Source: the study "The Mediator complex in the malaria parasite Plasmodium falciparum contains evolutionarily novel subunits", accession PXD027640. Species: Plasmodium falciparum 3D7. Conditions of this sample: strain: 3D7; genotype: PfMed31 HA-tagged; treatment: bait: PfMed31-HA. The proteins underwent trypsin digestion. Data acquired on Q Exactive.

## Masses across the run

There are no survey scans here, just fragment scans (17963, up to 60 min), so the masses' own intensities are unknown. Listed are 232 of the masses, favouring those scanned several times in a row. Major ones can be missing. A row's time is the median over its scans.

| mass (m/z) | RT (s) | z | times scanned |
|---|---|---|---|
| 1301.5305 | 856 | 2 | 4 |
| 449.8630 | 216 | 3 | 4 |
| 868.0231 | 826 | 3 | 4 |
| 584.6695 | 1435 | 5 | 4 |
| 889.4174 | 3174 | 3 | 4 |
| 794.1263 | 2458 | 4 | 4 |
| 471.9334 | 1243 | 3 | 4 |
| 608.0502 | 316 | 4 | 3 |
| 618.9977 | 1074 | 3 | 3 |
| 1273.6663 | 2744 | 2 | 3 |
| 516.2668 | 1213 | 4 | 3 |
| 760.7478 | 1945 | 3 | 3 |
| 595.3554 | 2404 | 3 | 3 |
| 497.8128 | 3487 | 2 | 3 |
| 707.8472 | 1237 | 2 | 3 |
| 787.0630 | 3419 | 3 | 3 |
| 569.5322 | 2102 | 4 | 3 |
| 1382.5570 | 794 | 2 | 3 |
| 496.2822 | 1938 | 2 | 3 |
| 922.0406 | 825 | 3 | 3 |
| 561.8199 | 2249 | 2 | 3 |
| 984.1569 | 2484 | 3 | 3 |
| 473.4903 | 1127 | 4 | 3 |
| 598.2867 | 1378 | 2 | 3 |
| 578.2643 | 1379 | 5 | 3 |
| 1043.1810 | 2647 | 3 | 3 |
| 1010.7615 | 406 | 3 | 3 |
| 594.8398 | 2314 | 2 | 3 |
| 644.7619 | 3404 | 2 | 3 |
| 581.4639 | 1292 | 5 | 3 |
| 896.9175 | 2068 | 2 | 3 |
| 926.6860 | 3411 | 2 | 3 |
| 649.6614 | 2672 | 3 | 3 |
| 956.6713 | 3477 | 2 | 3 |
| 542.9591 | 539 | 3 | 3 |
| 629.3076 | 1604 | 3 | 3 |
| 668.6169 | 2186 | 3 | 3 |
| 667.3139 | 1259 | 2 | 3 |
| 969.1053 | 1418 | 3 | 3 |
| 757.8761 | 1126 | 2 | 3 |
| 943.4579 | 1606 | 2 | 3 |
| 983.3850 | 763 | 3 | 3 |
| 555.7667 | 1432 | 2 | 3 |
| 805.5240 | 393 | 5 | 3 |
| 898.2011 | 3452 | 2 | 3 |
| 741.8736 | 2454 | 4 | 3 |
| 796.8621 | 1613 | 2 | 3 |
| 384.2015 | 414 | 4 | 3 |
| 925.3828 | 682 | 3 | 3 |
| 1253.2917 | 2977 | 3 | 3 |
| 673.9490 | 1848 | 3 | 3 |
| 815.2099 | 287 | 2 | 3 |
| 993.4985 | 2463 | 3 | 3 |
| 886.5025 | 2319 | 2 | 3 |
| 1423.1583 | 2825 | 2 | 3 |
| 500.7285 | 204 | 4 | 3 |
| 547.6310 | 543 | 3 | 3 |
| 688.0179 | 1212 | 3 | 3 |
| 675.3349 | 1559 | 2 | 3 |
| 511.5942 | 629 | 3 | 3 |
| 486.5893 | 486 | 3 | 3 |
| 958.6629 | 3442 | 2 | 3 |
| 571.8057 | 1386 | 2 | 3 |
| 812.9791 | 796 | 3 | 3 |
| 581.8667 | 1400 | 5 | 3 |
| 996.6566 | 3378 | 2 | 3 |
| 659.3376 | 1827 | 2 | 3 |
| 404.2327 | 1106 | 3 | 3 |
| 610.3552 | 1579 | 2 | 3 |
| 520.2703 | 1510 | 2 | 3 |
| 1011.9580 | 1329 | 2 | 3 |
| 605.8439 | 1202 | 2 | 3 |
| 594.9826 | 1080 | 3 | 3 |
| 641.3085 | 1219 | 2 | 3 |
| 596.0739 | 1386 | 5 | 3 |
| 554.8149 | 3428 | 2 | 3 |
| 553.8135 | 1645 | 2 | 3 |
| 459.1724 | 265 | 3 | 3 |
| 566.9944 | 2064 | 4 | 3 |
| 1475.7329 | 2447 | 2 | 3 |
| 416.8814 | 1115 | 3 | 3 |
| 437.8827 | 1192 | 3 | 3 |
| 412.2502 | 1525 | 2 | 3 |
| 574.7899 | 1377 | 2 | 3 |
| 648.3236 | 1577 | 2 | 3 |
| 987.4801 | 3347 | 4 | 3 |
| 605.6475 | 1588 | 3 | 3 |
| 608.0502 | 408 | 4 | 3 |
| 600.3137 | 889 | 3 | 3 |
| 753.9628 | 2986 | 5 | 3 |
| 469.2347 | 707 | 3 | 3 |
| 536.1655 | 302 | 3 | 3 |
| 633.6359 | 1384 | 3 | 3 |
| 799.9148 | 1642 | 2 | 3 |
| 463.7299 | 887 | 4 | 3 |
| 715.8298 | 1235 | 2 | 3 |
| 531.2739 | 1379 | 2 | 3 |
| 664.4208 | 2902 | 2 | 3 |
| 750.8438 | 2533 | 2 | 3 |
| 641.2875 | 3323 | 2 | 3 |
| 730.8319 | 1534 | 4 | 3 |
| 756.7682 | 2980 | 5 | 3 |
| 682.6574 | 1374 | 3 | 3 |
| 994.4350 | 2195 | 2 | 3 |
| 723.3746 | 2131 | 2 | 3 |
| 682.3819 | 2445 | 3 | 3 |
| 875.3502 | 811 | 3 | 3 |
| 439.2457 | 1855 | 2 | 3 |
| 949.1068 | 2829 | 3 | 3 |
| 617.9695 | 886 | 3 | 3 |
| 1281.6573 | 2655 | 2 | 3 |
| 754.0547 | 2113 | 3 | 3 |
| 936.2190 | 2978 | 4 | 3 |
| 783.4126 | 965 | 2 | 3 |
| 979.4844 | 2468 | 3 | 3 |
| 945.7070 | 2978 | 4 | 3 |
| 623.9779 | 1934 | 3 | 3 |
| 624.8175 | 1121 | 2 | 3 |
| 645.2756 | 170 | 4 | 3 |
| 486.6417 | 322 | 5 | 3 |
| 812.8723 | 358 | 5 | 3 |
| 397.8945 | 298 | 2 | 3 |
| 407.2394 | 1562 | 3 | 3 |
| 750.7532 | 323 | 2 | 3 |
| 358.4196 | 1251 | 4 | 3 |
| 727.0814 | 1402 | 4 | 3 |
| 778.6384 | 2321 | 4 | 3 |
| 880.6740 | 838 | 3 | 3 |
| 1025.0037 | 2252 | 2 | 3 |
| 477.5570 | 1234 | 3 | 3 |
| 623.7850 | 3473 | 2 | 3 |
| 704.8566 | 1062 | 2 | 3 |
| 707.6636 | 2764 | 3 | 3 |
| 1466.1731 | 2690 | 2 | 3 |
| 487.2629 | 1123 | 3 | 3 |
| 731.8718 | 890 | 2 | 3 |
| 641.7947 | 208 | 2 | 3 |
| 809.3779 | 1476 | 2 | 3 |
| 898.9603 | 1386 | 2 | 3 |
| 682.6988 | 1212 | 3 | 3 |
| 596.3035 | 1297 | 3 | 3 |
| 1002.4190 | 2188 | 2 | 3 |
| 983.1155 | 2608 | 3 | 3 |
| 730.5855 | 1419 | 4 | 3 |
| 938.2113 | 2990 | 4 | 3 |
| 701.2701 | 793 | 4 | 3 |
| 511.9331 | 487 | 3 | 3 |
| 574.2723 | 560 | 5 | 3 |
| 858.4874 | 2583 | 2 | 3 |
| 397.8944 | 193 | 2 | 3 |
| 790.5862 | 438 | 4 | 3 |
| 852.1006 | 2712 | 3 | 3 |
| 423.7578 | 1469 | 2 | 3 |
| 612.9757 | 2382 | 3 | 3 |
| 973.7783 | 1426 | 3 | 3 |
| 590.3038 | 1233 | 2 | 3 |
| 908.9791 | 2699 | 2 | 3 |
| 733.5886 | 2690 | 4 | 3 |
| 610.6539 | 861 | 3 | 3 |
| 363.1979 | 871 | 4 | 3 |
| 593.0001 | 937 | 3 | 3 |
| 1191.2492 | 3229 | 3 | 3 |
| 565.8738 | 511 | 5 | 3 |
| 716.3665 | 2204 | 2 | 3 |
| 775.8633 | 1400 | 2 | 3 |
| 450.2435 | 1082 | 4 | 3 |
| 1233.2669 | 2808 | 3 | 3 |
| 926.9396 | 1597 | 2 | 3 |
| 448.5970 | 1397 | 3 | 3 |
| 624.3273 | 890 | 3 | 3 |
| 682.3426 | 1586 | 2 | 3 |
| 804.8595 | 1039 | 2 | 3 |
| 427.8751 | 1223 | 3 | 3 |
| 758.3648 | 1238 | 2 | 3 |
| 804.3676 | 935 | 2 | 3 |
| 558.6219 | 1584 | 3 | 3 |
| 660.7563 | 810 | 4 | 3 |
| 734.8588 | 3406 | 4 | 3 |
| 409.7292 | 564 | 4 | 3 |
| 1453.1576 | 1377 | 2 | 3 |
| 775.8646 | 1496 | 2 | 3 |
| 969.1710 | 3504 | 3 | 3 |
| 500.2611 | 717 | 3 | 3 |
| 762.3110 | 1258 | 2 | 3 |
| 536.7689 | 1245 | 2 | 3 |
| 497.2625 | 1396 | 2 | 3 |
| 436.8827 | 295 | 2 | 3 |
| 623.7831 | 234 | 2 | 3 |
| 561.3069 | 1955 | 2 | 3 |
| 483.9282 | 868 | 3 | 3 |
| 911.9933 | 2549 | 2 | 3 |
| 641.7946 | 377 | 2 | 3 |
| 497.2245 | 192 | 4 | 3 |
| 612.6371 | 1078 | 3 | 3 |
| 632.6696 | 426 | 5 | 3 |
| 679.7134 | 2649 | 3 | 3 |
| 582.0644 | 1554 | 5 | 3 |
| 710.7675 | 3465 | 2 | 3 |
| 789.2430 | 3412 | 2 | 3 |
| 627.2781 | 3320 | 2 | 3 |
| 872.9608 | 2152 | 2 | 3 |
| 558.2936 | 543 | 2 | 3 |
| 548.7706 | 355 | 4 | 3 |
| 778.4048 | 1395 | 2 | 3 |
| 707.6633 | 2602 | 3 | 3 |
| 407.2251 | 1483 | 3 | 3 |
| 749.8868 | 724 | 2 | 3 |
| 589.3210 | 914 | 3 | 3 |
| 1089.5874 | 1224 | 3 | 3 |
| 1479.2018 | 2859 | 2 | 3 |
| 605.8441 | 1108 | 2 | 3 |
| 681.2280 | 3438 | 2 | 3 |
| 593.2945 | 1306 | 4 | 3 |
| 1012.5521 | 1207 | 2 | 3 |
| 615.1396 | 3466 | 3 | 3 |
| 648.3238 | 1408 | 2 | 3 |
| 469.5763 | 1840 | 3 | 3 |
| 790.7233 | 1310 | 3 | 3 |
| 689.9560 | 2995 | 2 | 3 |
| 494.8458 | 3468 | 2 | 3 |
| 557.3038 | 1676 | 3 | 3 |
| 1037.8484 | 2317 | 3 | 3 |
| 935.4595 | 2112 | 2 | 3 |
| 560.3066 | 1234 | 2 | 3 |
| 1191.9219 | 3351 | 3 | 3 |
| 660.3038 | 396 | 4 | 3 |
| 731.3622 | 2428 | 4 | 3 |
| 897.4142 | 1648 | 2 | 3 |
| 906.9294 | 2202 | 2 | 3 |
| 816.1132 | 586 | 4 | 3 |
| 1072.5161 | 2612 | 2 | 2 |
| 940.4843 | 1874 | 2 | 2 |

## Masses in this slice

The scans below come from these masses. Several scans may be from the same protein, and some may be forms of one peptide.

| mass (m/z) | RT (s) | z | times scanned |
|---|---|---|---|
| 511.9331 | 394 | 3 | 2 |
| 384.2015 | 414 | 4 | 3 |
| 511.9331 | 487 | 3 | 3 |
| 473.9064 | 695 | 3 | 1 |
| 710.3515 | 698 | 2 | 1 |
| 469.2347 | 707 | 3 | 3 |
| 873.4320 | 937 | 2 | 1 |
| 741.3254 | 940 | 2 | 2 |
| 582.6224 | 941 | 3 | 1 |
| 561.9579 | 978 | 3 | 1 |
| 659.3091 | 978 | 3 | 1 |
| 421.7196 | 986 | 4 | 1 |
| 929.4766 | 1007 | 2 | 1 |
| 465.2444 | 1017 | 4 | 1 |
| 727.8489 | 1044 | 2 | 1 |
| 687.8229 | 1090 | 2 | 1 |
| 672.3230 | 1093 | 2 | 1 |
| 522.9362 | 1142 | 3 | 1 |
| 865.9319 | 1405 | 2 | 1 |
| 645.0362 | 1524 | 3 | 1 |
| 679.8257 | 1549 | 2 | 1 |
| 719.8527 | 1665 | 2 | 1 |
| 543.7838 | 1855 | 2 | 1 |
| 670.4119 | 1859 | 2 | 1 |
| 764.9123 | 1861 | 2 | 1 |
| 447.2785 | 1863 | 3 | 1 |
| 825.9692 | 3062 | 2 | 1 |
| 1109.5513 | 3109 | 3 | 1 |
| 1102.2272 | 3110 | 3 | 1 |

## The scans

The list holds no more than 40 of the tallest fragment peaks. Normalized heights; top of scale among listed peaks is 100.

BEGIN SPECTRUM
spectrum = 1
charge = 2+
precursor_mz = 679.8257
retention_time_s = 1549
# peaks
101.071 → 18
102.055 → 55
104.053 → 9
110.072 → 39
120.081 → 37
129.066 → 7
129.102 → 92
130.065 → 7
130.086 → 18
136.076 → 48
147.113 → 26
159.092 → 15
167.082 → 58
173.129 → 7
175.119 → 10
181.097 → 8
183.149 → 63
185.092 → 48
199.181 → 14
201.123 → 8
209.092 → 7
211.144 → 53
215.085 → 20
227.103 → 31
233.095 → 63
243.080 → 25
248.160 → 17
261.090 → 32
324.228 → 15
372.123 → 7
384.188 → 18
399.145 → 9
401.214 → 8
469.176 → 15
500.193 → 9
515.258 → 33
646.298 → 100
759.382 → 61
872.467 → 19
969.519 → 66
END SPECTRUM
Top hit: EMEPLIMNH(ox)TK - 80%; EMEPLIM(ox)NHTK - 15%
Identified fragments (top candidate): 102.055 -> a1 | 104.053 -> immonium M | 110.072 -> immonium H | 129.102 -> y1-18 | 130.086 -> y1-17 | 147.113 -> y1 | 183.149 -> int PL-28 | 209.092 -> int EP-18 | 211.144 -> int PL | 227.103 -> int EP | 233.095 -> a2 | 243.080 -> b2-18 | 248.160 -> y2 | 261.090 -> b2 | 324.228 -> int PLI | 372.123 -> b3-18 | 384.188 -> y3-17 | 399.145 -> int MNH(ox) | 401.214 -> y3 | 469.176 -> b4-18 | 500.193 -> int MNH(ox)T | 515.258 -> y4 | 646.298 -> y5 | 759.382 -> y6 | 872.467 -> y7 | 969.519 -> y8

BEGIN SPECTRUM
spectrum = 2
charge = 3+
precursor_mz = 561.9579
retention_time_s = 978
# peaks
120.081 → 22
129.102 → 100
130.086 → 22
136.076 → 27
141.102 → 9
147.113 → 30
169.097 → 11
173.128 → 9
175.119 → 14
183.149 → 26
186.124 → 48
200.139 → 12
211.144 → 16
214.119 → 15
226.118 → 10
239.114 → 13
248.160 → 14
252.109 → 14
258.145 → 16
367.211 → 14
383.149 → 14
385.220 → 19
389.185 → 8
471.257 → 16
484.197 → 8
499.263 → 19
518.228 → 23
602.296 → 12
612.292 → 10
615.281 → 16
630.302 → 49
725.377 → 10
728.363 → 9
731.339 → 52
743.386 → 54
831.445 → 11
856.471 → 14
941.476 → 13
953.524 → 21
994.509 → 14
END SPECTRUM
Top hit: NVKEMEPLIMNHTK - 99%
Identified fragments: 129.102 -> y1-18 | 130.086 -> y1-17 | 147.113 -> y1 | 183.149 -> int PL-28 | 186.124 -> a2 | 211.144 -> int PL | 214.119 -> b2 | 239.114 -> int HT | 248.160 -> y2 | 252.109 -> int NH | 258.145 -> int KE | 367.211 -> y3-18 | 383.149 -> int MNH | 385.220 -> y3 | 389.185 -> int KEM | 471.257 -> b4 | 484.197 -> int MNHT | 499.263 -> y4 | 518.228 -> int KEME | 602.296 -> b5 | 612.292 -> y5-18 | 630.302 -> y5 | 725.377 -> y6-18 | 731.339 -> b6 | 743.386 -> y6 | 856.471 -> y7 | 941.476 -> b8 | 953.524 -> y8

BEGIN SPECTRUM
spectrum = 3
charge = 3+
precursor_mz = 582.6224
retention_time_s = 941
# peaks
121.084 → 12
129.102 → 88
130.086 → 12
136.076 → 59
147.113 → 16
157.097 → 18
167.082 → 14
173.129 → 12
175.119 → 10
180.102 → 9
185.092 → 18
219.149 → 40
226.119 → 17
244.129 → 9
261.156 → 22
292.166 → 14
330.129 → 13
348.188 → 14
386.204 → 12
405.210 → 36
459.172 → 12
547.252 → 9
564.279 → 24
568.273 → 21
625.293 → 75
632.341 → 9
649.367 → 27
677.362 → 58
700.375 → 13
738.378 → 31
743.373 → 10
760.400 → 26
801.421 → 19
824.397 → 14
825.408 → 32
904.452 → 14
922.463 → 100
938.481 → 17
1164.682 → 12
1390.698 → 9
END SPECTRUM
Top hit: YKGTNLM(ox)PSIGYGSNK - 99%
Identified fragments: 129.102 -> y1-18 | 130.086 -> y1-17 | 136.076 -> immonium Y | 147.113 -> y1 | 157.097 -> int PS-28 | 167.082 -> int PS-18 | 185.092 -> int PS | 244.129 -> y2-17 | 261.156 -> y2 | 292.166 -> b2 | 348.188 -> y3 | 386.204 -> int GTNL | 405.210 -> y4 | 547.252 -> b5-17 | 564.279 -> b5 | 568.273 -> y5 | 625.293 -> y6 | 649.367 -> a6 | 677.362 -> b6 | 738.378 -> y7 | 760.400 -> b7-64 | 824.397 -> b7 | 825.408 -> y8 | 904.452 -> y9-18 | 922.463 -> y9 | 1390.698 -> y14-64

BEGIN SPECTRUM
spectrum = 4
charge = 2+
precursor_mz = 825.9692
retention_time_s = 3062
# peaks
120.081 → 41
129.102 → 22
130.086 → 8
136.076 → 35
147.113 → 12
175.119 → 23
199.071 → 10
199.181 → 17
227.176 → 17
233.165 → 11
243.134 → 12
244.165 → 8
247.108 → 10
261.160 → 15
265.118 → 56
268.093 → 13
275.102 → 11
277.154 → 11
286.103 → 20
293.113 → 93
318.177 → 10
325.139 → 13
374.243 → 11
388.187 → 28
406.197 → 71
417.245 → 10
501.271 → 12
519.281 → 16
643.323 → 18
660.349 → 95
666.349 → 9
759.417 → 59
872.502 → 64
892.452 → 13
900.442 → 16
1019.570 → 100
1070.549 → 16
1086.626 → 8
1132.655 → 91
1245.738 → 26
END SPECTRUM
Top hit: EYLILFLVPMSAVR - 99%
Identified fragments: 120.081 -> immonium F | 136.076 -> immonium Y | 175.119 -> y1 | 199.181 -> int LI-28 | 227.176 -> int LI | 233.165 -> int LF-28 | 261.160 -> int LF | 265.118 -> a2 | 275.102 -> b2-18 | 277.154 -> int YL | 293.113 -> b2 | 374.243 -> int ILF | 388.187 -> b3-18 | 406.197 -> b3 | 501.271 -> b4-18 | 519.281 -> b4 | 643.323 -> y6-17 | 660.349 -> y6 | 759.417 -> y7 | 872.502 -> y8 | 1019.570 -> y9 | 1132.655 -> y10 | 1245.738 -> y11

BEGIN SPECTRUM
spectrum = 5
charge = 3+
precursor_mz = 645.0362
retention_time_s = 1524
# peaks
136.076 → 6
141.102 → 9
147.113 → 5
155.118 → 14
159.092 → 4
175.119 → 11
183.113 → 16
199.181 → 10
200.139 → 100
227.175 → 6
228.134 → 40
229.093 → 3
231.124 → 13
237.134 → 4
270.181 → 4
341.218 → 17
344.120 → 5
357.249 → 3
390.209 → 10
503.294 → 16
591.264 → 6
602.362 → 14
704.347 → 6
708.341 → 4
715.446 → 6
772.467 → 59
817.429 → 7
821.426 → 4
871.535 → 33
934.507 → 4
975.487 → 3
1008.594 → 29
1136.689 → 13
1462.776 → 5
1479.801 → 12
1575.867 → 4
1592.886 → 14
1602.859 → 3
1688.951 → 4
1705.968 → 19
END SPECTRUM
Top hit: NILLNNDKHVGLVITNR - 99%
Identified fragments: 175.119 -> y1 | 199.181 -> int IL-28 | 200.139 -> a2 | 227.175 -> int IL | 228.134 -> b2 | 229.093 -> int NN | 237.134 -> int HV | 270.181 -> int VGL | 341.218 -> b3 | 344.120 -> int NND | 390.209 -> y3 | 503.294 -> y4 | 602.362 -> y5 | 715.446 -> y6 | 772.467 -> y7 | 871.535 -> y8 | 1008.594 -> y9 | 1136.689 -> y10 | 1462.776 -> y13-17 | 1479.801 -> y13 | 1575.867 -> y14-17 | 1592.886 -> y14 | 1688.951 -> y15-17 | 1705.968 -> y15

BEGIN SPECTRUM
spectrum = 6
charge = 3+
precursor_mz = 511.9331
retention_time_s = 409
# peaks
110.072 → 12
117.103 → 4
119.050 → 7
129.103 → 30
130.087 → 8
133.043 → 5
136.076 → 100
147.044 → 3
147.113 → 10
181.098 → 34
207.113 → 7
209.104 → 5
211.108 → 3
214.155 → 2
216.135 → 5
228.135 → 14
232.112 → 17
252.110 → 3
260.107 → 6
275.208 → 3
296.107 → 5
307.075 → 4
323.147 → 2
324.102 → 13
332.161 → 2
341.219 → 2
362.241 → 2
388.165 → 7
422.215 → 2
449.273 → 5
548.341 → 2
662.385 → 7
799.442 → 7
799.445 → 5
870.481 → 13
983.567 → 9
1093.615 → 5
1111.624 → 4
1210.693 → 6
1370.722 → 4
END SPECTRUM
Top hit: YC(cam)VQIAHNVSSKK - 99%
Identified fragments: 110.072 -> immonium H | 129.103 -> y1-18 | 130.087 -> y1-17 | 133.043 -> immonium C(cam) | 136.076 -> immonium Y | 147.113 -> y1 | 209.104 -> int AH | 216.135 -> y4-18(2+) | 228.135 -> int VQ | 232.112 -> int C(cam)V-28 | 252.110 -> int HN | 260.107 -> int C(cam)V | 275.208 -> y2 | 296.107 -> a2 | 323.147 -> int AHN | 324.102 -> b2 | 341.219 -> int VQI | 362.241 -> y3 | 388.165 -> int C(cam)VQ | 422.215 -> int AHNV | 449.273 -> y4 | 548.341 -> y5 | 662.385 -> y6 | 799.442 -> y7 | 870.481 -> y8 | 983.567 -> y9 | 1093.615 -> y10-18 | 1111.624 -> y10 | 1210.693 -> y11 | 1370.722 -> y12

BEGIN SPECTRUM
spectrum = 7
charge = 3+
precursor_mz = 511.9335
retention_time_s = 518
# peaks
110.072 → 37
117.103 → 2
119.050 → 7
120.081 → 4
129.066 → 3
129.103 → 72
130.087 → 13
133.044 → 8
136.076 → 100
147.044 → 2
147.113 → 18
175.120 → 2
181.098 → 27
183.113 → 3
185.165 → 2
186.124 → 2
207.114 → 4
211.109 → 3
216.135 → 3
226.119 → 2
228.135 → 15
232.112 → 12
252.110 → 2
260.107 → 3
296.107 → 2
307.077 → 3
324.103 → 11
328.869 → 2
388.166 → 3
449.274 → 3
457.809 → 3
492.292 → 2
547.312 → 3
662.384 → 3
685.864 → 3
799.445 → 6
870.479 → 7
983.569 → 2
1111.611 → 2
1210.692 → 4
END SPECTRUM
Same precursor as scan 6, but 2 min later. Recurring here: that scan's y1, y4, y6, y7, y8, y9, y10 and y11.
Top hit: YC(cam)VQIAHNVSSKK - 99%
Identified fragments: 110.072 -> immonium H | 129.103 -> y1-18 | 130.087 -> y1-17 | 133.044 -> immonium C(cam) | 136.076 -> immonium Y | 147.113 -> y1 | 216.135 -> y4-18(2+) | 228.135 -> int VQ | 232.112 -> int C(cam)V-28 | 252.110 -> int HN | 260.107 -> int C(cam)V | 296.107 -> a2 | 324.103 -> b2 | 388.166 -> int C(cam)VQ | 449.274 -> y4 | 492.292 -> y9(2+) | 547.312 -> y10-18(2+) | 662.384 -> y6 | 685.864 -> y12(2+) | 799.445 -> y7 | 870.479 -> y8 | 983.569 -> y9 | 1111.611 -> y10 | 1210.692 -> y11

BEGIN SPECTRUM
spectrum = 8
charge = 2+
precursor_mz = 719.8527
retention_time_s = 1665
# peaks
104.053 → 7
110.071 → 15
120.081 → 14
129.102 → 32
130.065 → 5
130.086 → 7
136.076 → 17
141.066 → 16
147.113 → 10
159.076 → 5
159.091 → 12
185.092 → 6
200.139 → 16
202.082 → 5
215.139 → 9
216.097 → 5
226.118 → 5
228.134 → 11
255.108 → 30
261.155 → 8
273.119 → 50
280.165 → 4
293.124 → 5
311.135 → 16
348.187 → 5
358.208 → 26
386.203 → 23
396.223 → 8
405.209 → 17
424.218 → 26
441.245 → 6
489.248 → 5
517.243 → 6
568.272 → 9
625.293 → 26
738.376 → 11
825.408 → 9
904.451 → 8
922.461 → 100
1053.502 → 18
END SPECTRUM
Against scan 3, the neutral mass is about 307.15 Da lighter. Shared peaks include scan 3's y2, y3, y4, y5, y6, y7, y8 and y9. Moved by the same mass: that scan's b7 to 517.243 (b5 here).
Top hit: GTNLMPSIGYGSNK - 99%
Identified fragments: 104.053 -> immonium M | 129.102 -> y1-18 | 130.086 -> y1-17 | 136.076 -> immonium Y | 141.066 -> b2-18 | 147.113 -> y1 | 159.076 -> b2 | 185.092 -> int PS | 200.139 -> int NL-28 | 202.082 -> int SN | 216.097 -> int TN | 228.134 -> int NL | 255.108 -> b3-18 | 261.155 -> y2 | 273.119 -> b3 | 348.187 -> y3 | 358.208 -> a4 | 386.203 -> b4 | 405.209 -> y4 | 489.248 -> a5 | 517.243 -> b5 | 568.272 -> y5 | 625.293 -> y6 | 738.376 -> y7 | 825.408 -> y8 | 904.451 -> y9-18 | 922.461 -> y9 | 1053.502 -> y10

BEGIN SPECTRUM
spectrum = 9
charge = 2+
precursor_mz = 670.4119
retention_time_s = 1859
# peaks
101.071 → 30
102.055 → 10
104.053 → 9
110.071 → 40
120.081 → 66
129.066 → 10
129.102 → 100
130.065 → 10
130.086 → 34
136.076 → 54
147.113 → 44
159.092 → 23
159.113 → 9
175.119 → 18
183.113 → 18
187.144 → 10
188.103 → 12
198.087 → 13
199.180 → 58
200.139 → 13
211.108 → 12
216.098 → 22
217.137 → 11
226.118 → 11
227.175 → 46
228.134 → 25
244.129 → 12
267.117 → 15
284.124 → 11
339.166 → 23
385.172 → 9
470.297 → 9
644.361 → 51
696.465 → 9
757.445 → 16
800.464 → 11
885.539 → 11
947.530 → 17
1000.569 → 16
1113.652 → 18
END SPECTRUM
Top hit: LLLDKLPADTIK - 99%
Identified fragments: 129.102 -> y1-18 | 130.086 -> y1-17 | 147.113 -> y1 | 199.180 -> a2 | 227.175 -> b2 | 284.124 -> int PAD | 385.172 -> int PADT | 470.297 -> int LLDK | 644.361 -> y6 | 696.465 -> b6 | 757.445 -> y7 | 885.539 -> y8 | 1000.569 -> y9 | 1113.652 -> y10

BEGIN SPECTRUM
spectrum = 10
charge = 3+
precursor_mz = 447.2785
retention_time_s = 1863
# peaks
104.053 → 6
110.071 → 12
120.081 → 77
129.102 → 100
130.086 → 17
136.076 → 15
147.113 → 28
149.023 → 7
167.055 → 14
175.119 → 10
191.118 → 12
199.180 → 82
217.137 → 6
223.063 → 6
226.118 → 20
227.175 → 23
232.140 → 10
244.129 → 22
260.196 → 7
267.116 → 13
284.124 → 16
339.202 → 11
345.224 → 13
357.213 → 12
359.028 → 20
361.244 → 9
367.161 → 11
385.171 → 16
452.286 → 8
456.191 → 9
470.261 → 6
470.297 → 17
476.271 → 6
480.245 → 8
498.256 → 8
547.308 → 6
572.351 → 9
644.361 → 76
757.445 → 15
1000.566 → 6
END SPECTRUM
The same neutral mass as scan 9, in a different charge state and at about the same time. The peaks in common include scan 9's b2, y1, y6, y7 and y9.
Top hit: LLLDKLPADTIK - 99%
Identified fragments: 129.102 -> y1-18 | 130.086 -> y1-17 | 147.113 -> y1 | 199.180 -> a2 | 227.175 -> b2 | 260.196 -> y2 | 284.124 -> int PAD | 357.213 -> int LDK | 361.244 -> y3 | 385.171 -> int PADT | 470.297 -> int LLDK | 476.271 -> y4 | 498.256 -> int PADTI | 547.308 -> y5 | 644.361 -> y6 | 757.445 -> y7 | 1000.566 -> y9

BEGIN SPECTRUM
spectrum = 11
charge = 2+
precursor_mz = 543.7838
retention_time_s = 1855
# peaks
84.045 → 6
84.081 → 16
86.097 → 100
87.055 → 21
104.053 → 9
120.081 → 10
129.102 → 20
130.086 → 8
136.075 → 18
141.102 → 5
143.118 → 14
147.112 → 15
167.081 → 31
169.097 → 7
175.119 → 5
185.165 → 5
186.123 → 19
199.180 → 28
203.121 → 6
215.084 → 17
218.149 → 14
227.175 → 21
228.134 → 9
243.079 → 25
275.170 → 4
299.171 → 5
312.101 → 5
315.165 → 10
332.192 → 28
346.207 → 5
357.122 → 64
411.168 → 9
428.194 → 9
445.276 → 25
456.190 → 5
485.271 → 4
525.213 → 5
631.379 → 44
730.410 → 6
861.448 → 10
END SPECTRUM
Top hit: (pyro)-QMNVSVINAK - 99%
Identified fragments: 84.045 -> a1 | 84.081 -> immonium K-17 | 86.097 -> immonium L/I | 87.055 -> immonium N | 104.053 -> immonium M | 129.102 -> y1-18 | 130.086 -> y1-17 | 147.112 -> y1 | 215.084 -> a2 | 218.149 -> y2 | 228.134 -> int IN | 243.079 -> b2 | 299.171 -> int INA | 315.165 -> y3-17 | 332.192 -> y3 | 357.122 -> b3 | 428.194 -> a4 | 445.276 -> y4 | 456.190 -> b4 | 525.213 -> b5-18 | 631.379 -> y6

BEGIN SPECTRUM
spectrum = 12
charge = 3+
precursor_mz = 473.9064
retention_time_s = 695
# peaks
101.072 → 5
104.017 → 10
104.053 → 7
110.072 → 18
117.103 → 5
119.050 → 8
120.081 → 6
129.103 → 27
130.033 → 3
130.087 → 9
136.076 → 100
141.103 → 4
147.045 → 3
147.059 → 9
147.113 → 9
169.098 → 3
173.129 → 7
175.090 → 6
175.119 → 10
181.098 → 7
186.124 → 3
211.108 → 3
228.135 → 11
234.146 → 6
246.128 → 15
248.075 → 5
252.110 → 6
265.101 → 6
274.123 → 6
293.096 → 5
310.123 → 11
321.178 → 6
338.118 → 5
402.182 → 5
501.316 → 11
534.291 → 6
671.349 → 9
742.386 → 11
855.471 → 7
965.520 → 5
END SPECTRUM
Top hit: YC(pam)VQIAHNVSSK - 75%
Identified fragments: 101.072 -> immonium Q | 110.072 -> immonium H | 129.103 -> y1-18 | 130.087 -> y1-17 | 136.076 -> immonium Y | 147.113 -> y1 | 228.135 -> int VQ | 234.146 -> y2 | 246.128 -> int C(pam)V-28 | 252.110 -> int HN | 274.123 -> int C(pam)V | 310.123 -> a2 | 321.178 -> y3 | 338.118 -> b2 | 402.182 -> int C(pam)VQ | 534.291 -> y5 | 671.349 -> y6 | 742.386 -> y7 | 855.471 -> y8 | 965.520 -> y9-18

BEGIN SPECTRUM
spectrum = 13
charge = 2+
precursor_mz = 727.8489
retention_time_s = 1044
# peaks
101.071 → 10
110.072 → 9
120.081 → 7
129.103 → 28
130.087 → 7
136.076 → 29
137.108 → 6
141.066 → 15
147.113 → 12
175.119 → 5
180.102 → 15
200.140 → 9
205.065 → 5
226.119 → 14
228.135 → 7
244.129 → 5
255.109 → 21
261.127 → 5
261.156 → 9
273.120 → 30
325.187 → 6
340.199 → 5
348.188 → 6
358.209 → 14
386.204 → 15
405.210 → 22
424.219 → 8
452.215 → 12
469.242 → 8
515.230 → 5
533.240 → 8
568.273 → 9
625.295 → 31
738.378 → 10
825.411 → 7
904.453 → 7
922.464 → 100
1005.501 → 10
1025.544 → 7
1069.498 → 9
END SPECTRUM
Relative to scan 8, the neutral mass is about 15.99 Da heavier. Shared peaks include scan 8's y2, y3, y4, y5, y6, y7, y8 and y9. Shifted by that mass: that scan's b5 to 533.240, y10 to 1069.498.
Top hit: GTNLM(ox)PSIGYGSNK - 99%
Identified fragments: 129.103 -> y1-18 | 130.087 -> y1-17 | 136.076 -> immonium Y | 141.066 -> b2-18 | 147.113 -> y1 | 200.140 -> int NL-28 | 228.135 -> int NL | 244.129 -> y2-17 | 255.109 -> b3-18 | 261.127 -> int LM(ox) | 261.156 -> y2 | 273.120 -> b3 | 348.188 -> y3 | 358.209 -> a4 | 386.204 -> b4 | 405.210 -> y4 | 469.242 -> b5-64 | 515.230 -> b5-18 | 533.240 -> b5 | 568.273 -> y5 | 625.295 -> y6 | 738.378 -> y7 | 825.411 -> y8 | 904.453 -> y9-18 | 922.464 -> y9 | 1005.501 -> y10-64 | 1069.498 -> y10

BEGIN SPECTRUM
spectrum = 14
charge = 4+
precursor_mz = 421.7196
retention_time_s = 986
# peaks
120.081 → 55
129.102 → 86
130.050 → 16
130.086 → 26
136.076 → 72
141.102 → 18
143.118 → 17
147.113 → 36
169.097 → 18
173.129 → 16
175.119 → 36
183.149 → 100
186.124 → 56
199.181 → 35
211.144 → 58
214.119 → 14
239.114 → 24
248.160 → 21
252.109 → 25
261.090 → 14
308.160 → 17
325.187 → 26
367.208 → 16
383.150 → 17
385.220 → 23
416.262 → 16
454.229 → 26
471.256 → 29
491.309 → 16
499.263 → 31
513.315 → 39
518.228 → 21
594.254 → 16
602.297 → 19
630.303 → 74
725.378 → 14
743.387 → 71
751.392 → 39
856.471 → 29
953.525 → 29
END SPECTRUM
Same neutral mass as scan 2, in a different charge state and at about the same time. Shared peaks include that scan's y1, y2, y3, y4, y5, y6, y7 and y8.
Top hit: NVKEMEPLIMNHTK - 99%
Identified fragments: 129.102 -> y1-18 | 130.086 -> y1-17 | 147.113 -> y1 | 183.149 -> int PL-28 | 186.124 -> a2 | 211.144 -> int PL | 214.119 -> b2 | 239.114 -> int HT | 248.160 -> y2 | 252.109 -> int NH | 261.090 -> int EM | 325.187 -> b3-17 | 367.208 -> y3-18 | 383.150 -> int MNH | 385.220 -> y3 | 454.229 -> b4-17 | 471.256 -> b4 | 499.263 -> y4 | 518.228 -> int KEME | 602.297 -> b5 | 630.303 -> y5 | 725.378 -> y6-18 | 743.387 -> y6 | 856.471 -> y7 | 953.525 -> y8

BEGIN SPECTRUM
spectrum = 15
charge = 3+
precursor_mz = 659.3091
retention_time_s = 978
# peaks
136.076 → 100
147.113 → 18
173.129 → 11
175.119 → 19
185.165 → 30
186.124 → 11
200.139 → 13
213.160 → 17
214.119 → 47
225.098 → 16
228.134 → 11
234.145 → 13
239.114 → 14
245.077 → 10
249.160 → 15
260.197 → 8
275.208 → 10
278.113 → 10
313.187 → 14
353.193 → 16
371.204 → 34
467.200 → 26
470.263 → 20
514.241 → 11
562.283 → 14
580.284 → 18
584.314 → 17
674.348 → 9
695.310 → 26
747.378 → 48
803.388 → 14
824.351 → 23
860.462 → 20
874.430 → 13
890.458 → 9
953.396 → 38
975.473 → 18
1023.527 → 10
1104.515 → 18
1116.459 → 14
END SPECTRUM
Top hit: HTNNLDEEYIYNVHSK - 99%
Identified fragments: 136.076 -> immonium Y | 147.113 -> y1 | 186.124 -> int NV-28 | 200.139 -> int NL-28 | 214.119 -> int NV | 225.098 -> b4-18(2+) | 228.134 -> int NL | 234.145 -> y2 | 239.114 -> b2 | 245.077 -> int DE | 278.113 -> int YN | 353.193 -> y3-18 | 371.204 -> y3 | 467.200 -> b4 | 514.241 -> int YNVH | 580.284 -> b5 | 584.314 -> y5 | 695.310 -> b6 | 747.378 -> y6 | 803.388 -> y13-18(2+) | 824.351 -> b7 | 860.462 -> y7 | 953.396 -> b8 | 1023.527 -> y8 | 1116.459 -> b9

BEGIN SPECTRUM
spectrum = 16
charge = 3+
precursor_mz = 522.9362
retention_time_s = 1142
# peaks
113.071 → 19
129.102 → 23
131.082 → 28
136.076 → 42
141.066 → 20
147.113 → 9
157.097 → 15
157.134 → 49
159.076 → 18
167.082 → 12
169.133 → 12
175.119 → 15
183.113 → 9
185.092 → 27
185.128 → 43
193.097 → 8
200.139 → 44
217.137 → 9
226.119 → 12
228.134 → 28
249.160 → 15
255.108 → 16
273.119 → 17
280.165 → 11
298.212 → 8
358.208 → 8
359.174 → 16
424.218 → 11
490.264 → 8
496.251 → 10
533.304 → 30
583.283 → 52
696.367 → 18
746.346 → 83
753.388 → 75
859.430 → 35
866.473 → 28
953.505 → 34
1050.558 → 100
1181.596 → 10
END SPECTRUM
Against scan 8, the neutral mass is about 128.10 Da heavier. Shared peaks include scan 8's b2, b3 and y1. Shifted by that mass: scan 8's y4 to 533.304 (y5 here), y5 to 696.367 (y6 here), y6 to 753.388 (y7 here), y7 to 866.473 (y8 here), y8 to 953.505 (y9 here).
Top hit: GTNLMPSIGYGSNKK - 99%
Identified fragments: 129.102 -> y1-18 | 131.082 -> a2 | 136.076 -> immonium Y | 141.066 -> b2-18 | 147.113 -> y1 | 157.097 -> int PS-28 | 159.076 -> b2 | 167.082 -> int PS-18 | 185.092 -> int PS | 200.139 -> int NL-28 | 228.134 -> int NL | 255.108 -> b3-18 | 273.119 -> b3 | 359.174 -> int NLM | 533.304 -> y5 | 696.367 -> y6 | 753.388 -> y7 | 866.473 -> y8 | 953.505 -> y9 | 1050.558 -> y10 | 1181.596 -> y11
Probably mixed in: ALIYSASYR [z=2] - 175.119 -> y1 | 185.128 -> b2 | 298.212 -> b3 | 496.251 -> y4 | 583.283 -> y5 | 746.346 -> y6 | 859.430 -> y7

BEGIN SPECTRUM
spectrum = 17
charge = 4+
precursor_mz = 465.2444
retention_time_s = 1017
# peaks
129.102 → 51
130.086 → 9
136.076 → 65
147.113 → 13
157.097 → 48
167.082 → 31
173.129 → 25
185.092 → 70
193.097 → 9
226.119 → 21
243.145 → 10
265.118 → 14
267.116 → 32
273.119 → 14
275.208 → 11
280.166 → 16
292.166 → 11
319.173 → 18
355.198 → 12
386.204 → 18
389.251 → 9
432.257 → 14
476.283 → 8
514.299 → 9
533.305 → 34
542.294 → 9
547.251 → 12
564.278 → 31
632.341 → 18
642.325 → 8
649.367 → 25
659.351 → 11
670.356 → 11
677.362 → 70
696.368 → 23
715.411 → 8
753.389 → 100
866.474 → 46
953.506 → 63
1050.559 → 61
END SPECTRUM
Relative to scan 16, the neutral mass is about 291.16 Da heavier. Recurring here: that scan's y1, y5, y6, y7, y8, y9 and y10. Moved by the same mass: that scan's b3 to 564.278 (b5 here).
Top hit: YKGTNLMPSIGYGSNKK - 99%
Identified fragments: 129.102 -> y1-18 | 130.086 -> y1-17 | 136.076 -> immonium Y | 147.113 -> y1 | 157.097 -> int PS-28 | 167.082 -> int PS-18 | 185.092 -> int PS | 243.145 -> int NK | 273.119 -> int GTN | 275.208 -> y2 | 292.166 -> b2 | 355.198 -> int PSIG | 386.204 -> int GTNL | 389.251 -> y3 | 476.283 -> y4 | 533.305 -> y5 | 547.251 -> b5-17 | 564.278 -> b5 | 649.367 -> a6 | 659.351 -> b6-18 | 677.362 -> b6 | 696.368 -> y6 | 753.389 -> y7 | 866.474 -> y8 | 953.506 -> y9 | 1050.559 -> y10

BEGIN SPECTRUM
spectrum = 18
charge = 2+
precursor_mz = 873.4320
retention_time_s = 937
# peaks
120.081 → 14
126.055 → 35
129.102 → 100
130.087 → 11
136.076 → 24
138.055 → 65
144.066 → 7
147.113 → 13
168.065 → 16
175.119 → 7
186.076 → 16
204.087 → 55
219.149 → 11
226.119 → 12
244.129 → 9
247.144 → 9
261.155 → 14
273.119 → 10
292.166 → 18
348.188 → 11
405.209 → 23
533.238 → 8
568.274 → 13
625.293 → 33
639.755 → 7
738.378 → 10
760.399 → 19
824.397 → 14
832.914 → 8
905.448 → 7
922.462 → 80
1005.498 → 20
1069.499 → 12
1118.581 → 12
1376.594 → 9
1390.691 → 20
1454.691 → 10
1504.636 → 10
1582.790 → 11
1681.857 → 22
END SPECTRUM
Same neutral mass as scan 3, in a different charge state and at about the same time. Recurring here: that scan's y1, y2, y3, y4, y5, y6, y7 and y9.
Top hit: YKGTNLM(ox)PSIGYGSNK - 99%
Identified fragments: 129.102 -> y1-18 | 130.087 -> y1-17 | 136.076 -> immonium Y | 147.113 -> y1 | 244.129 -> y2-17 | 261.155 -> y2 | 273.119 -> int GTN | 292.166 -> b2 | 348.188 -> y3 | 405.209 -> y4 | 568.274 -> y5 | 625.293 -> y6 | 738.378 -> y7 | 760.399 -> b7-64 | 824.397 -> b7 | 922.462 -> y9 | 1005.498 -> y10-64 | 1069.499 -> y10 | 1118.581 -> y11-64 | 1390.691 -> y14-64 | 1454.691 -> y14 | 1582.790 -> y15

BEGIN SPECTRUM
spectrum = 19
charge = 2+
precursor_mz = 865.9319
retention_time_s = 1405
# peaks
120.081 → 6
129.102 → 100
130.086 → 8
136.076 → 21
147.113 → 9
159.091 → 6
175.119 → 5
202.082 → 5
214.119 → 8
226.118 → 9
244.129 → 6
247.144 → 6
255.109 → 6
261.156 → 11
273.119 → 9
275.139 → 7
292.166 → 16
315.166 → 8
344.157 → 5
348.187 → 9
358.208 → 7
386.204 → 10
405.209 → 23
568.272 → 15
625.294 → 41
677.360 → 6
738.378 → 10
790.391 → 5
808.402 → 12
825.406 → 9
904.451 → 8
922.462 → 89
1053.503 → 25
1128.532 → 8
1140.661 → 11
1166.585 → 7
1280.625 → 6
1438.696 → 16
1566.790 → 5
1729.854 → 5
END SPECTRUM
Top hit: YKGTNLMPSIGYGSNK isolated at M+1 - 99%
Identified fragments: 129.102 -> y1-18 | 130.086 -> y1-17 | 136.076 -> immonium Y | 147.113 -> y1 | 202.082 -> int SN | 244.129 -> y2-17 | 255.109 -> int GTN-18 | 261.156 -> y2 | 273.119 -> int GTN | 275.139 -> b2-17 | 292.166 -> b2 | 348.187 -> y3 | 386.204 -> int GTNL | 405.209 -> y4 | 568.272 -> y5 | 625.294 -> y6 | 677.360 -> b6 | 738.378 -> y7 | 790.391 -> b7-18 | 808.402 -> b7 | 825.406 -> y8 | 904.451 -> y9-18 | 922.462 -> y9 | 1053.503 -> y10 | 1166.585 -> y11 | 1280.625 -> y12 | 1438.696 -> y14 | 1566.790 -> y15 | 1729.854 -> precursor

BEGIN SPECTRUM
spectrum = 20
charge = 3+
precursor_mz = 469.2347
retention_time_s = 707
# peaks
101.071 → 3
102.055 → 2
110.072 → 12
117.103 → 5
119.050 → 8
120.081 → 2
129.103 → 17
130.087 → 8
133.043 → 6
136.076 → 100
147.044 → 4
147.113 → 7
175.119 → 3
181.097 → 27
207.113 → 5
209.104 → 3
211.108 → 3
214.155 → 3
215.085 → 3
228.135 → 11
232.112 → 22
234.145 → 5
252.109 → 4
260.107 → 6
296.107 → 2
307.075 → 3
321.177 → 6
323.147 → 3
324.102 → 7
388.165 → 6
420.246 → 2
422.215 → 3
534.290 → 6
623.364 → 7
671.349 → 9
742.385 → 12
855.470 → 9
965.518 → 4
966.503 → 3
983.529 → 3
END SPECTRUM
Compared with scan 6, this peptide measures about 128.10 Da lighter. The peaks in common include scan 6's b2 and y1. Moved by the same mass: that scan's y3 to 234.145 (y2 here), y4 to 321.177 (y3 here), y5 to 420.246 (y4 here), y6 to 534.290 (y5 here), y7 to 671.349 (y6 here).
Top hit: YC(cam)VQIAHNVSSK - 99%
Identified fragments: 101.071 -> immonium Q | 110.072 -> immonium H | 129.103 -> y1-18 | 130.087 -> y1-17 | 133.043 -> immonium C(cam) | 136.076 -> immonium Y | 147.113 -> y1 | 209.104 -> int AH | 228.135 -> int VQ | 232.112 -> int C(cam)V-28 | 234.145 -> y2 | 252.109 -> int HN | 260.107 -> int C(cam)V | 296.107 -> a2 | 321.177 -> y3 | 323.147 -> int AHN | 324.102 -> b2 | 388.165 -> int C(cam)VQ | 420.246 -> y4 | 422.215 -> int AHNV | 534.290 -> y5 | 671.349 -> y6 | 742.385 -> y7 | 855.470 -> y8 | 965.518 -> y9-18 | 966.503 -> y9-17 | 983.529 -> y9

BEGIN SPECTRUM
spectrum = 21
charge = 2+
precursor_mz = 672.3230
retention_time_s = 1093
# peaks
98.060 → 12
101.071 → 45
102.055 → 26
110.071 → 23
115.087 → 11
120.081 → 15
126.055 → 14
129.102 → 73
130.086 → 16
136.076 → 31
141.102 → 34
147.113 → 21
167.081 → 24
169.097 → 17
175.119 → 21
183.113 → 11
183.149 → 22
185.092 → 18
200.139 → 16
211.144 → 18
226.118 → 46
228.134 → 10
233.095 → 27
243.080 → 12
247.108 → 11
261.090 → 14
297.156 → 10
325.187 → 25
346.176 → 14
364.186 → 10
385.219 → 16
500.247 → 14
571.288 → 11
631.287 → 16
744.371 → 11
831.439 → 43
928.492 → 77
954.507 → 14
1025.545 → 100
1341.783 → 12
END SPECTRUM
Top hit: EMEPLIMN(deam)HTK - 99%
Identified fragments: 102.055 -> a1 | 110.071 -> immonium H | 129.102 -> y1-18 | 130.086 -> y1-17 | 147.113 -> y1 | 233.095 -> a2 | 243.080 -> b2-18 | 261.090 -> b2 | 385.219 -> y3 | 500.247 -> y4 | 631.287 -> y5 | 744.371 -> y6 | 954.507 -> y8

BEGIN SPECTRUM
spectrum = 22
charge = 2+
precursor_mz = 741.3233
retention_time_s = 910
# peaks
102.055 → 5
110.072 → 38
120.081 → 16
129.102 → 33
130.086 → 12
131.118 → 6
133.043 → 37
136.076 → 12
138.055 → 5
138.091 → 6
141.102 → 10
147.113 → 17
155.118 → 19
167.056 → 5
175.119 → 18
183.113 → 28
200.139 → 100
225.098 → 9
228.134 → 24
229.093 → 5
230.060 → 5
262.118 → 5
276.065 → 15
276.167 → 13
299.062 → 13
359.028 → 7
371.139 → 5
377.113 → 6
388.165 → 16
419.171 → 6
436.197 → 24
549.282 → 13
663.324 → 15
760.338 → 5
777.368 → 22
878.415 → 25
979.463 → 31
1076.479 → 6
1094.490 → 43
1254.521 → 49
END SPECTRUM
Top hit: NLC(cam)DTTNNLC(cam)TR - 99%
Identified fragments: 133.043 -> immonium C(cam) | 175.119 -> y1 | 200.139 -> a2 | 228.134 -> b2 | 229.093 -> int NN | 276.065 -> int C(cam)D | 276.167 -> y2 | 371.139 -> b3-17 | 377.113 -> int C(cam)DT | 388.165 -> b3 | 419.171 -> y3-17 | 436.197 -> y3 | 549.282 -> y4 | 663.324 -> y5 | 760.338 -> y6-17 | 777.368 -> y6 | 878.415 -> y7 | 979.463 -> y8 | 1076.479 -> y9-18 | 1094.490 -> y9 | 1254.521 -> y10

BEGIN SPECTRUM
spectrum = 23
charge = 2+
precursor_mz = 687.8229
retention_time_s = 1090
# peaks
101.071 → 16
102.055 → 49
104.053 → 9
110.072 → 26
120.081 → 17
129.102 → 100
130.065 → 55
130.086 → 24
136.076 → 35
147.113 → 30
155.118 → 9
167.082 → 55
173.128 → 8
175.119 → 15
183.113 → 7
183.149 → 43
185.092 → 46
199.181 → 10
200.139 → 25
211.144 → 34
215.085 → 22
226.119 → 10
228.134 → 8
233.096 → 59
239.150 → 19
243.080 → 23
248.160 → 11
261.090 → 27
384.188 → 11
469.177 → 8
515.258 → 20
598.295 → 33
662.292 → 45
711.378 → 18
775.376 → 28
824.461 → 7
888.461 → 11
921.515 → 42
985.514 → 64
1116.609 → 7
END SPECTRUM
Compared with scan 21, the neutral mass is about 31.00 Da heavier. Shared peaks include scan 21's b2 and y1. Moved by the same mass: scan 21's y5 to 662.292, y6 to 775.376, y8 to 985.514.
Top hit: EMEPLIM(ox)NH(ox)TK - 75%
Identified fragments: 102.055 -> a1 | 104.053 -> immonium M | 110.072 -> immonium H | 129.102 -> y1-18 | 130.086 -> y1-17 | 147.113 -> y1 | 183.149 -> int PL-28 | 211.144 -> int PL | 233.096 -> a2 | 243.080 -> b2-18 | 248.160 -> y2 | 261.090 -> b2 | 384.188 -> y3-17 | 469.177 -> b4-18 | 515.258 -> y4 | 598.295 -> y5-64 | 662.292 -> y5 | 711.378 -> y6-64 | 775.376 -> y6 | 824.461 -> y7-64 | 888.461 -> y7 | 921.515 -> y8-64 | 985.514 -> y8

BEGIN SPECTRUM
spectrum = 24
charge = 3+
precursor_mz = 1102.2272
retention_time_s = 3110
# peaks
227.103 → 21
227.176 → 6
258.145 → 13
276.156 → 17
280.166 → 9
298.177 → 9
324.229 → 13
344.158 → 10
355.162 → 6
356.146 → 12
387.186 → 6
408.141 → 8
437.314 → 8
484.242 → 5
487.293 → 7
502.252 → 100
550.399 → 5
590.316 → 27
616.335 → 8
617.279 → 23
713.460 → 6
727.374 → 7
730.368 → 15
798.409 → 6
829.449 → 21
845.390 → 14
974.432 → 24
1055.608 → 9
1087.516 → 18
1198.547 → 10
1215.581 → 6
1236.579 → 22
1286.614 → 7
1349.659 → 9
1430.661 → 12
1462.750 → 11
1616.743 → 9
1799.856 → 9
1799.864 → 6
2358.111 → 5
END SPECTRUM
Top hit: LIPLLYENVYEDILWSQQIEDIDPEEK - 90%
Identified fragments: 227.103 -> int PE | 227.176 -> b2 | 258.145 -> y2-18 | 276.156 -> y2 | 324.229 -> b3 | 344.158 -> int SQQ | 356.146 -> int PEE | 387.186 -> y3-18 | 408.141 -> int YED | 437.314 -> b4 | 484.242 -> y4-18 | 487.293 -> int PLLY | 502.252 -> y4 | 550.399 -> b5 | 616.335 -> int PLLYE | 617.279 -> y5 | 713.460 -> b6 | 730.368 -> y6 | 845.390 -> y7 | 974.432 -> y8 | 1055.608 -> b9 | 1087.516 -> y9 | 1198.547 -> y10-17 | 1215.581 -> y10 | 1430.661 -> y12 | 1462.750 -> b12 | 1616.743 -> y13

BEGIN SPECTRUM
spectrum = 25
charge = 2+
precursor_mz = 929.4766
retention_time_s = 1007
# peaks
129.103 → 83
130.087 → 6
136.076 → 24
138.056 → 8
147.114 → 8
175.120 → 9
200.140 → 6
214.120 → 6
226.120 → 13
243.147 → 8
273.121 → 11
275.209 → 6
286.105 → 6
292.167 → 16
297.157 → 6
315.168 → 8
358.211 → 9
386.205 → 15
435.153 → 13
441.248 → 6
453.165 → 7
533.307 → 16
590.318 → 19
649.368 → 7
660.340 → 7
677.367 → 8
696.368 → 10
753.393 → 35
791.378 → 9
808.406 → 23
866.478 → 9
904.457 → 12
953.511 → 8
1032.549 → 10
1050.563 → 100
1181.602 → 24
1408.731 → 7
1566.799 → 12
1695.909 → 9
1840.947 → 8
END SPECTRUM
The same neutral mass as scan 17, at another charge and at about the same time. Shared peaks include scan 17's y1, y2, y5, y6, y7, y8, y9 and y10.
Top hit: YKGTNLMPSIGYGSNKK - 99%
Identified fragments: 129.103 -> y1-18 | 130.087 -> y1-17 | 136.076 -> immonium Y | 147.114 -> y1 | 243.147 -> int NK | 273.121 -> int GTN | 275.209 -> y2 | 292.167 -> b2 | 386.205 -> int GTNL | 533.307 -> y5 | 649.368 -> a6 | 660.340 -> b6-17 | 677.367 -> b6 | 696.368 -> y6 | 753.393 -> y7 | 791.378 -> b7-17 | 808.406 -> b7 | 866.478 -> y8 | 953.511 -> y9 | 1032.549 -> y10-18 | 1050.563 -> y10 | 1181.602 -> y11 | 1408.731 -> y13 | 1566.799 -> y15

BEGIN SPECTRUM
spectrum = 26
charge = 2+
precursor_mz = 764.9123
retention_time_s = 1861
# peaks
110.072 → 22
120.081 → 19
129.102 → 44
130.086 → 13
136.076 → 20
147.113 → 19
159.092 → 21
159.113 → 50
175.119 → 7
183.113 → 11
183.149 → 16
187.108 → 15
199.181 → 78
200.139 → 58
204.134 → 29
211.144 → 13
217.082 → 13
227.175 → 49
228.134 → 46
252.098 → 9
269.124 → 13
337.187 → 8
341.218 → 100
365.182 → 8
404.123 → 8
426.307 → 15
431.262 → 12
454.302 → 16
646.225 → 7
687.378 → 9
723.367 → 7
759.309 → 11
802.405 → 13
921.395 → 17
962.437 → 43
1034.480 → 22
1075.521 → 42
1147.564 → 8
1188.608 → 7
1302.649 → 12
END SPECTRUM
Top hit: LINIIC(cam)DQQNIGK - 99%
Identified fragments: 129.102 -> y1-18 | 130.086 -> y1-17 | 147.113 -> y1 | 187.108 -> y2-17 | 199.181 -> a2 | 200.139 -> int IN-28 | 204.134 -> y2 | 227.175 -> b2 | 228.134 -> int IN | 341.218 -> b3 | 404.123 -> int C(cam)DQ | 426.307 -> a4 | 431.262 -> y4 | 454.302 -> b4 | 687.378 -> y6 | 802.405 -> y7 | 962.437 -> y8 | 1075.521 -> y9 | 1188.608 -> y10 | 1302.649 -> y11

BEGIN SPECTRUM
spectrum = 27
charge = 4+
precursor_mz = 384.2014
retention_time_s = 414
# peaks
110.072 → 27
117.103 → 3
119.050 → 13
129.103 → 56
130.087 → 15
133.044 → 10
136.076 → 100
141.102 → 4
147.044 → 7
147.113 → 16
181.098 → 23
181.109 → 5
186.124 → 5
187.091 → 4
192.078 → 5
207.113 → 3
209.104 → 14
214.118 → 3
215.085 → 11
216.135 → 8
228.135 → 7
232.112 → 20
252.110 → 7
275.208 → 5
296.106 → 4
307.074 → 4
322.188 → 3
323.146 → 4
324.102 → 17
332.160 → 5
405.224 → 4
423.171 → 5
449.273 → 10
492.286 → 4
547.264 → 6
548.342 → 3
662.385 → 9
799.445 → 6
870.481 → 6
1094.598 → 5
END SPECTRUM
Same neutral mass as scan 6, at another charge and at about the same time. Shared peaks include that scan's b2, y1, y2, y4, y5, y6, y7 and y8.
Top hit: YC(cam)VQIAHNVSSKK - 99%
Identified fragments: 110.072 -> immonium H | 129.103 -> y1-18 | 130.087 -> y1-17 | 133.044 -> immonium C(cam) | 136.076 -> immonium Y | 147.113 -> y1 | 181.109 -> int AH-28 | 186.124 -> int NV-28 | 209.104 -> int AH | 214.118 -> int NV | 216.135 -> y4-18(2+) | 228.135 -> int VQ | 252.110 -> int HN | 275.208 -> y2 | 296.106 -> a2 | 322.188 -> int IAH | 323.146 -> int AHN | 324.102 -> b2 | 423.171 -> b3 | 449.273 -> y4 | 492.286 -> y9(2+) | 548.342 -> y5 | 662.385 -> y6 | 799.445 -> y7 | 870.481 -> y8 | 1094.598 -> y10-17

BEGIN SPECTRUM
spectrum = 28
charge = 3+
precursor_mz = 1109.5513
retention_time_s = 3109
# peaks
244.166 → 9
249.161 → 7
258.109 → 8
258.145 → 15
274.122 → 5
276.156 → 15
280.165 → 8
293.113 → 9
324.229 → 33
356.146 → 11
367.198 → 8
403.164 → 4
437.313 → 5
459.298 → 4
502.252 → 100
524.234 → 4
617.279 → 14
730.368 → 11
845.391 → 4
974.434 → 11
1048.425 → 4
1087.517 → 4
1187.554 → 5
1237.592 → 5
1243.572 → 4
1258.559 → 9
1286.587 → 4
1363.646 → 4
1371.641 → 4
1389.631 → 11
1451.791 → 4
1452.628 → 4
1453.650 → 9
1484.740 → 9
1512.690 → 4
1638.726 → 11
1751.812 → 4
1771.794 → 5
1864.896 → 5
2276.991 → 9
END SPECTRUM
Top hit: unidentified

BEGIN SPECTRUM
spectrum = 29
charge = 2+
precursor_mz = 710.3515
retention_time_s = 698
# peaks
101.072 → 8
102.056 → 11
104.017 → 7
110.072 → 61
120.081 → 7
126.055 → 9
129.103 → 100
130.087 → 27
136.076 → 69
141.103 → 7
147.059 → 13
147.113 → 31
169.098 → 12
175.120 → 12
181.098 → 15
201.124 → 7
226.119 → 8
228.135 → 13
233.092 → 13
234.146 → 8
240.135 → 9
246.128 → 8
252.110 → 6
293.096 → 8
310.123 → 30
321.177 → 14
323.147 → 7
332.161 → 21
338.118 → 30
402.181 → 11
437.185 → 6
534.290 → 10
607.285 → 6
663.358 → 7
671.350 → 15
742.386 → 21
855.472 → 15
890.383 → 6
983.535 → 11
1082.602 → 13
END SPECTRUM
Compared with scan 20, the neutral mass is about 14.01 Da heavier. Recurring here: that scan's y1, y2, y3, y5, y6, y7, y8 and y9.
Top hit: YC(pam)VQIAHNVSSK - 75%
Identified fragments: 101.072 -> immonium Q | 110.072 -> immonium H | 129.103 -> y1-18 | 130.087 -> y1-17 | 136.076 -> immonium Y | 147.113 -> y1 | 228.135 -> int VQ | 234.146 -> y2 | 252.110 -> int HN | 310.123 -> a2 | 321.177 -> y3 | 323.147 -> int AHN | 338.118 -> b2 | 402.181 -> int C(pam)VQ | 437.185 -> b3 | 534.290 -> y5 | 671.350 -> y6 | 742.386 -> y7 | 855.472 -> y8 | 983.535 -> y9 | 1082.602 -> y10

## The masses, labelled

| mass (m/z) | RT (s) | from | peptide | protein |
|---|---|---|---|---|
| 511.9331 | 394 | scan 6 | YC(cam)VQIAHNVSSKK | 60S ribosomal protein L32 (Q8I3B0) |
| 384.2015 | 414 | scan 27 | YC(cam)VQIAHNVSSKK | 60S ribosomal protein L32 (Q8I3B0) |
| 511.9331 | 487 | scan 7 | YC(cam)VQIAHNVSSKK | 60S ribosomal protein L32 (Q8I3B0) |
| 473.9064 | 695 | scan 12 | YC(pam)VQIAHNVSSK (uncertain) | 60S ribosomal protein L32 (Q8I3B0), if the peptide is right |
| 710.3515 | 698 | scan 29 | YC(pam)VQIAHNVSSK (uncertain) | 60S ribosomal protein L32 (Q8I3B0), if the peptide is right |
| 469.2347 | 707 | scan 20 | YC(cam)VQIAHNVSSK | 60S ribosomal protein L32 (Q8I3B0) |
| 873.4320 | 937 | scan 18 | YKGTNLM(ox)PSIGYGSNK | 60S ribosomal protein L32 (Q8I3B0) |
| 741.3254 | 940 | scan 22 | NLC(cam)DTTNNLC(cam)TR | Protein BCP1, putative (A0A5K1K8R6) |
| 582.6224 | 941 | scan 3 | YKGTNLM(ox)PSIGYGSNK | 60S ribosomal protein L32 (Q8I3B0) |
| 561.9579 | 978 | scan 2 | NVKEMEPLIMNHTK | 60S ribosomal protein L32 (Q8I3B0) |
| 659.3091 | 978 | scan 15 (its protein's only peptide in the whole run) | HTNNLDEEYIYNVHSK | Uncharacterized protein (Q8IJX4) (rests on one peptide) |
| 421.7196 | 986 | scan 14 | NVKEMEPLIMNHTK | 60S ribosomal protein L32 (Q8I3B0) |
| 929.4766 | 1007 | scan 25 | YKGTNLMPSIGYGSNKK | 60S ribosomal protein L32 (Q8I3B0) |
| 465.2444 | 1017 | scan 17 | YKGTNLMPSIGYGSNKK | 60S ribosomal protein L32 (Q8I3B0) |
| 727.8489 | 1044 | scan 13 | GTNLM(ox)PSIGYGSNK | 60S ribosomal protein L32 (Q8I3B0) |
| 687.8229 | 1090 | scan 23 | EMEPLIM(ox)NH(ox)TK (uncertain) | 60S ribosomal protein L32 (Q8I3B0), if the peptide is right |
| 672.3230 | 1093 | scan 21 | EMEPLIMN(deam)HTK | 60S ribosomal protein L32 (Q8I3B0) |
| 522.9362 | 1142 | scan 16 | GTNLMPSIGYGSNKK | 60S ribosomal protein L32 (Q8I3B0) |
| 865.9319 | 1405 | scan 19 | YKGTNLMPSIGYGSNK isolated at M+1 | 60S ribosomal protein L32 (Q8I3B0) |
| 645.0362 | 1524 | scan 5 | NILLNNDKHVGLVITNR | Protein BCP1, putative (A0A5K1K8R6) |
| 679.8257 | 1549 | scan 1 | EMEPLIMNH(ox)TK (site uncertain) | 60S ribosomal protein L32 (Q8I3B0) |
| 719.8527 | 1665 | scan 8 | GTNLMPSIGYGSNK | 60S ribosomal protein L32 (Q8I3B0) |
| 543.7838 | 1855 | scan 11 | (pyro)-QMNVSVINAK | 60S ribosomal protein L32 (Q8I3B0) |
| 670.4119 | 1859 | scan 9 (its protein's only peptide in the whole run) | LLLDKLPADTIK | U3 small nucleolar RNA-associated protein 7, putative (Q8IBM7) (rests on one peptide) |
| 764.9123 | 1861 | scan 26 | LINIIC(cam)DQQNIGK | Protein BCP1, putative (A0A5K1K8R6) |
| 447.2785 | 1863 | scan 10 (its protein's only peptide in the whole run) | LLLDKLPADTIK | U3 small nucleolar RNA-associated protein 7, putative (Q8IBM7) (rests on one peptide) |
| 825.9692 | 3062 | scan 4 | EYLILFLVPMSAVR | Protein BCP1, putative (A0A5K1K8R6) |
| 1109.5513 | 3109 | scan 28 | no label | - |
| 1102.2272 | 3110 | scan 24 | LIPLLYENVYEDILWSQQIEDIDPEEK | Protein BCP1, putative (A0A5K1K8R6) |

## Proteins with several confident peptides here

- Scans 1, 2, 3, 6, 7, 8, 11, 13, 14, 16, 17, 18, 19, 20, 21, 25 and 27: 9 peptides of 60S ribosomal protein L32 (PF3D7_0903900, Q8I3B0). These scans cover residues 46-62, 78-104 and 114-123 of its 131 residues. Scans 12, 23 and 29 may belong here too.
- Scans 4, 5, 22, 24 and 26: 5 peptides of Protein BCP1, putative (PF3D7_1323900, A0A5K1K8R6). These scans cover residues 90-101, 161-173, 236-252, 260-286 and 352-365 of its 376 residues.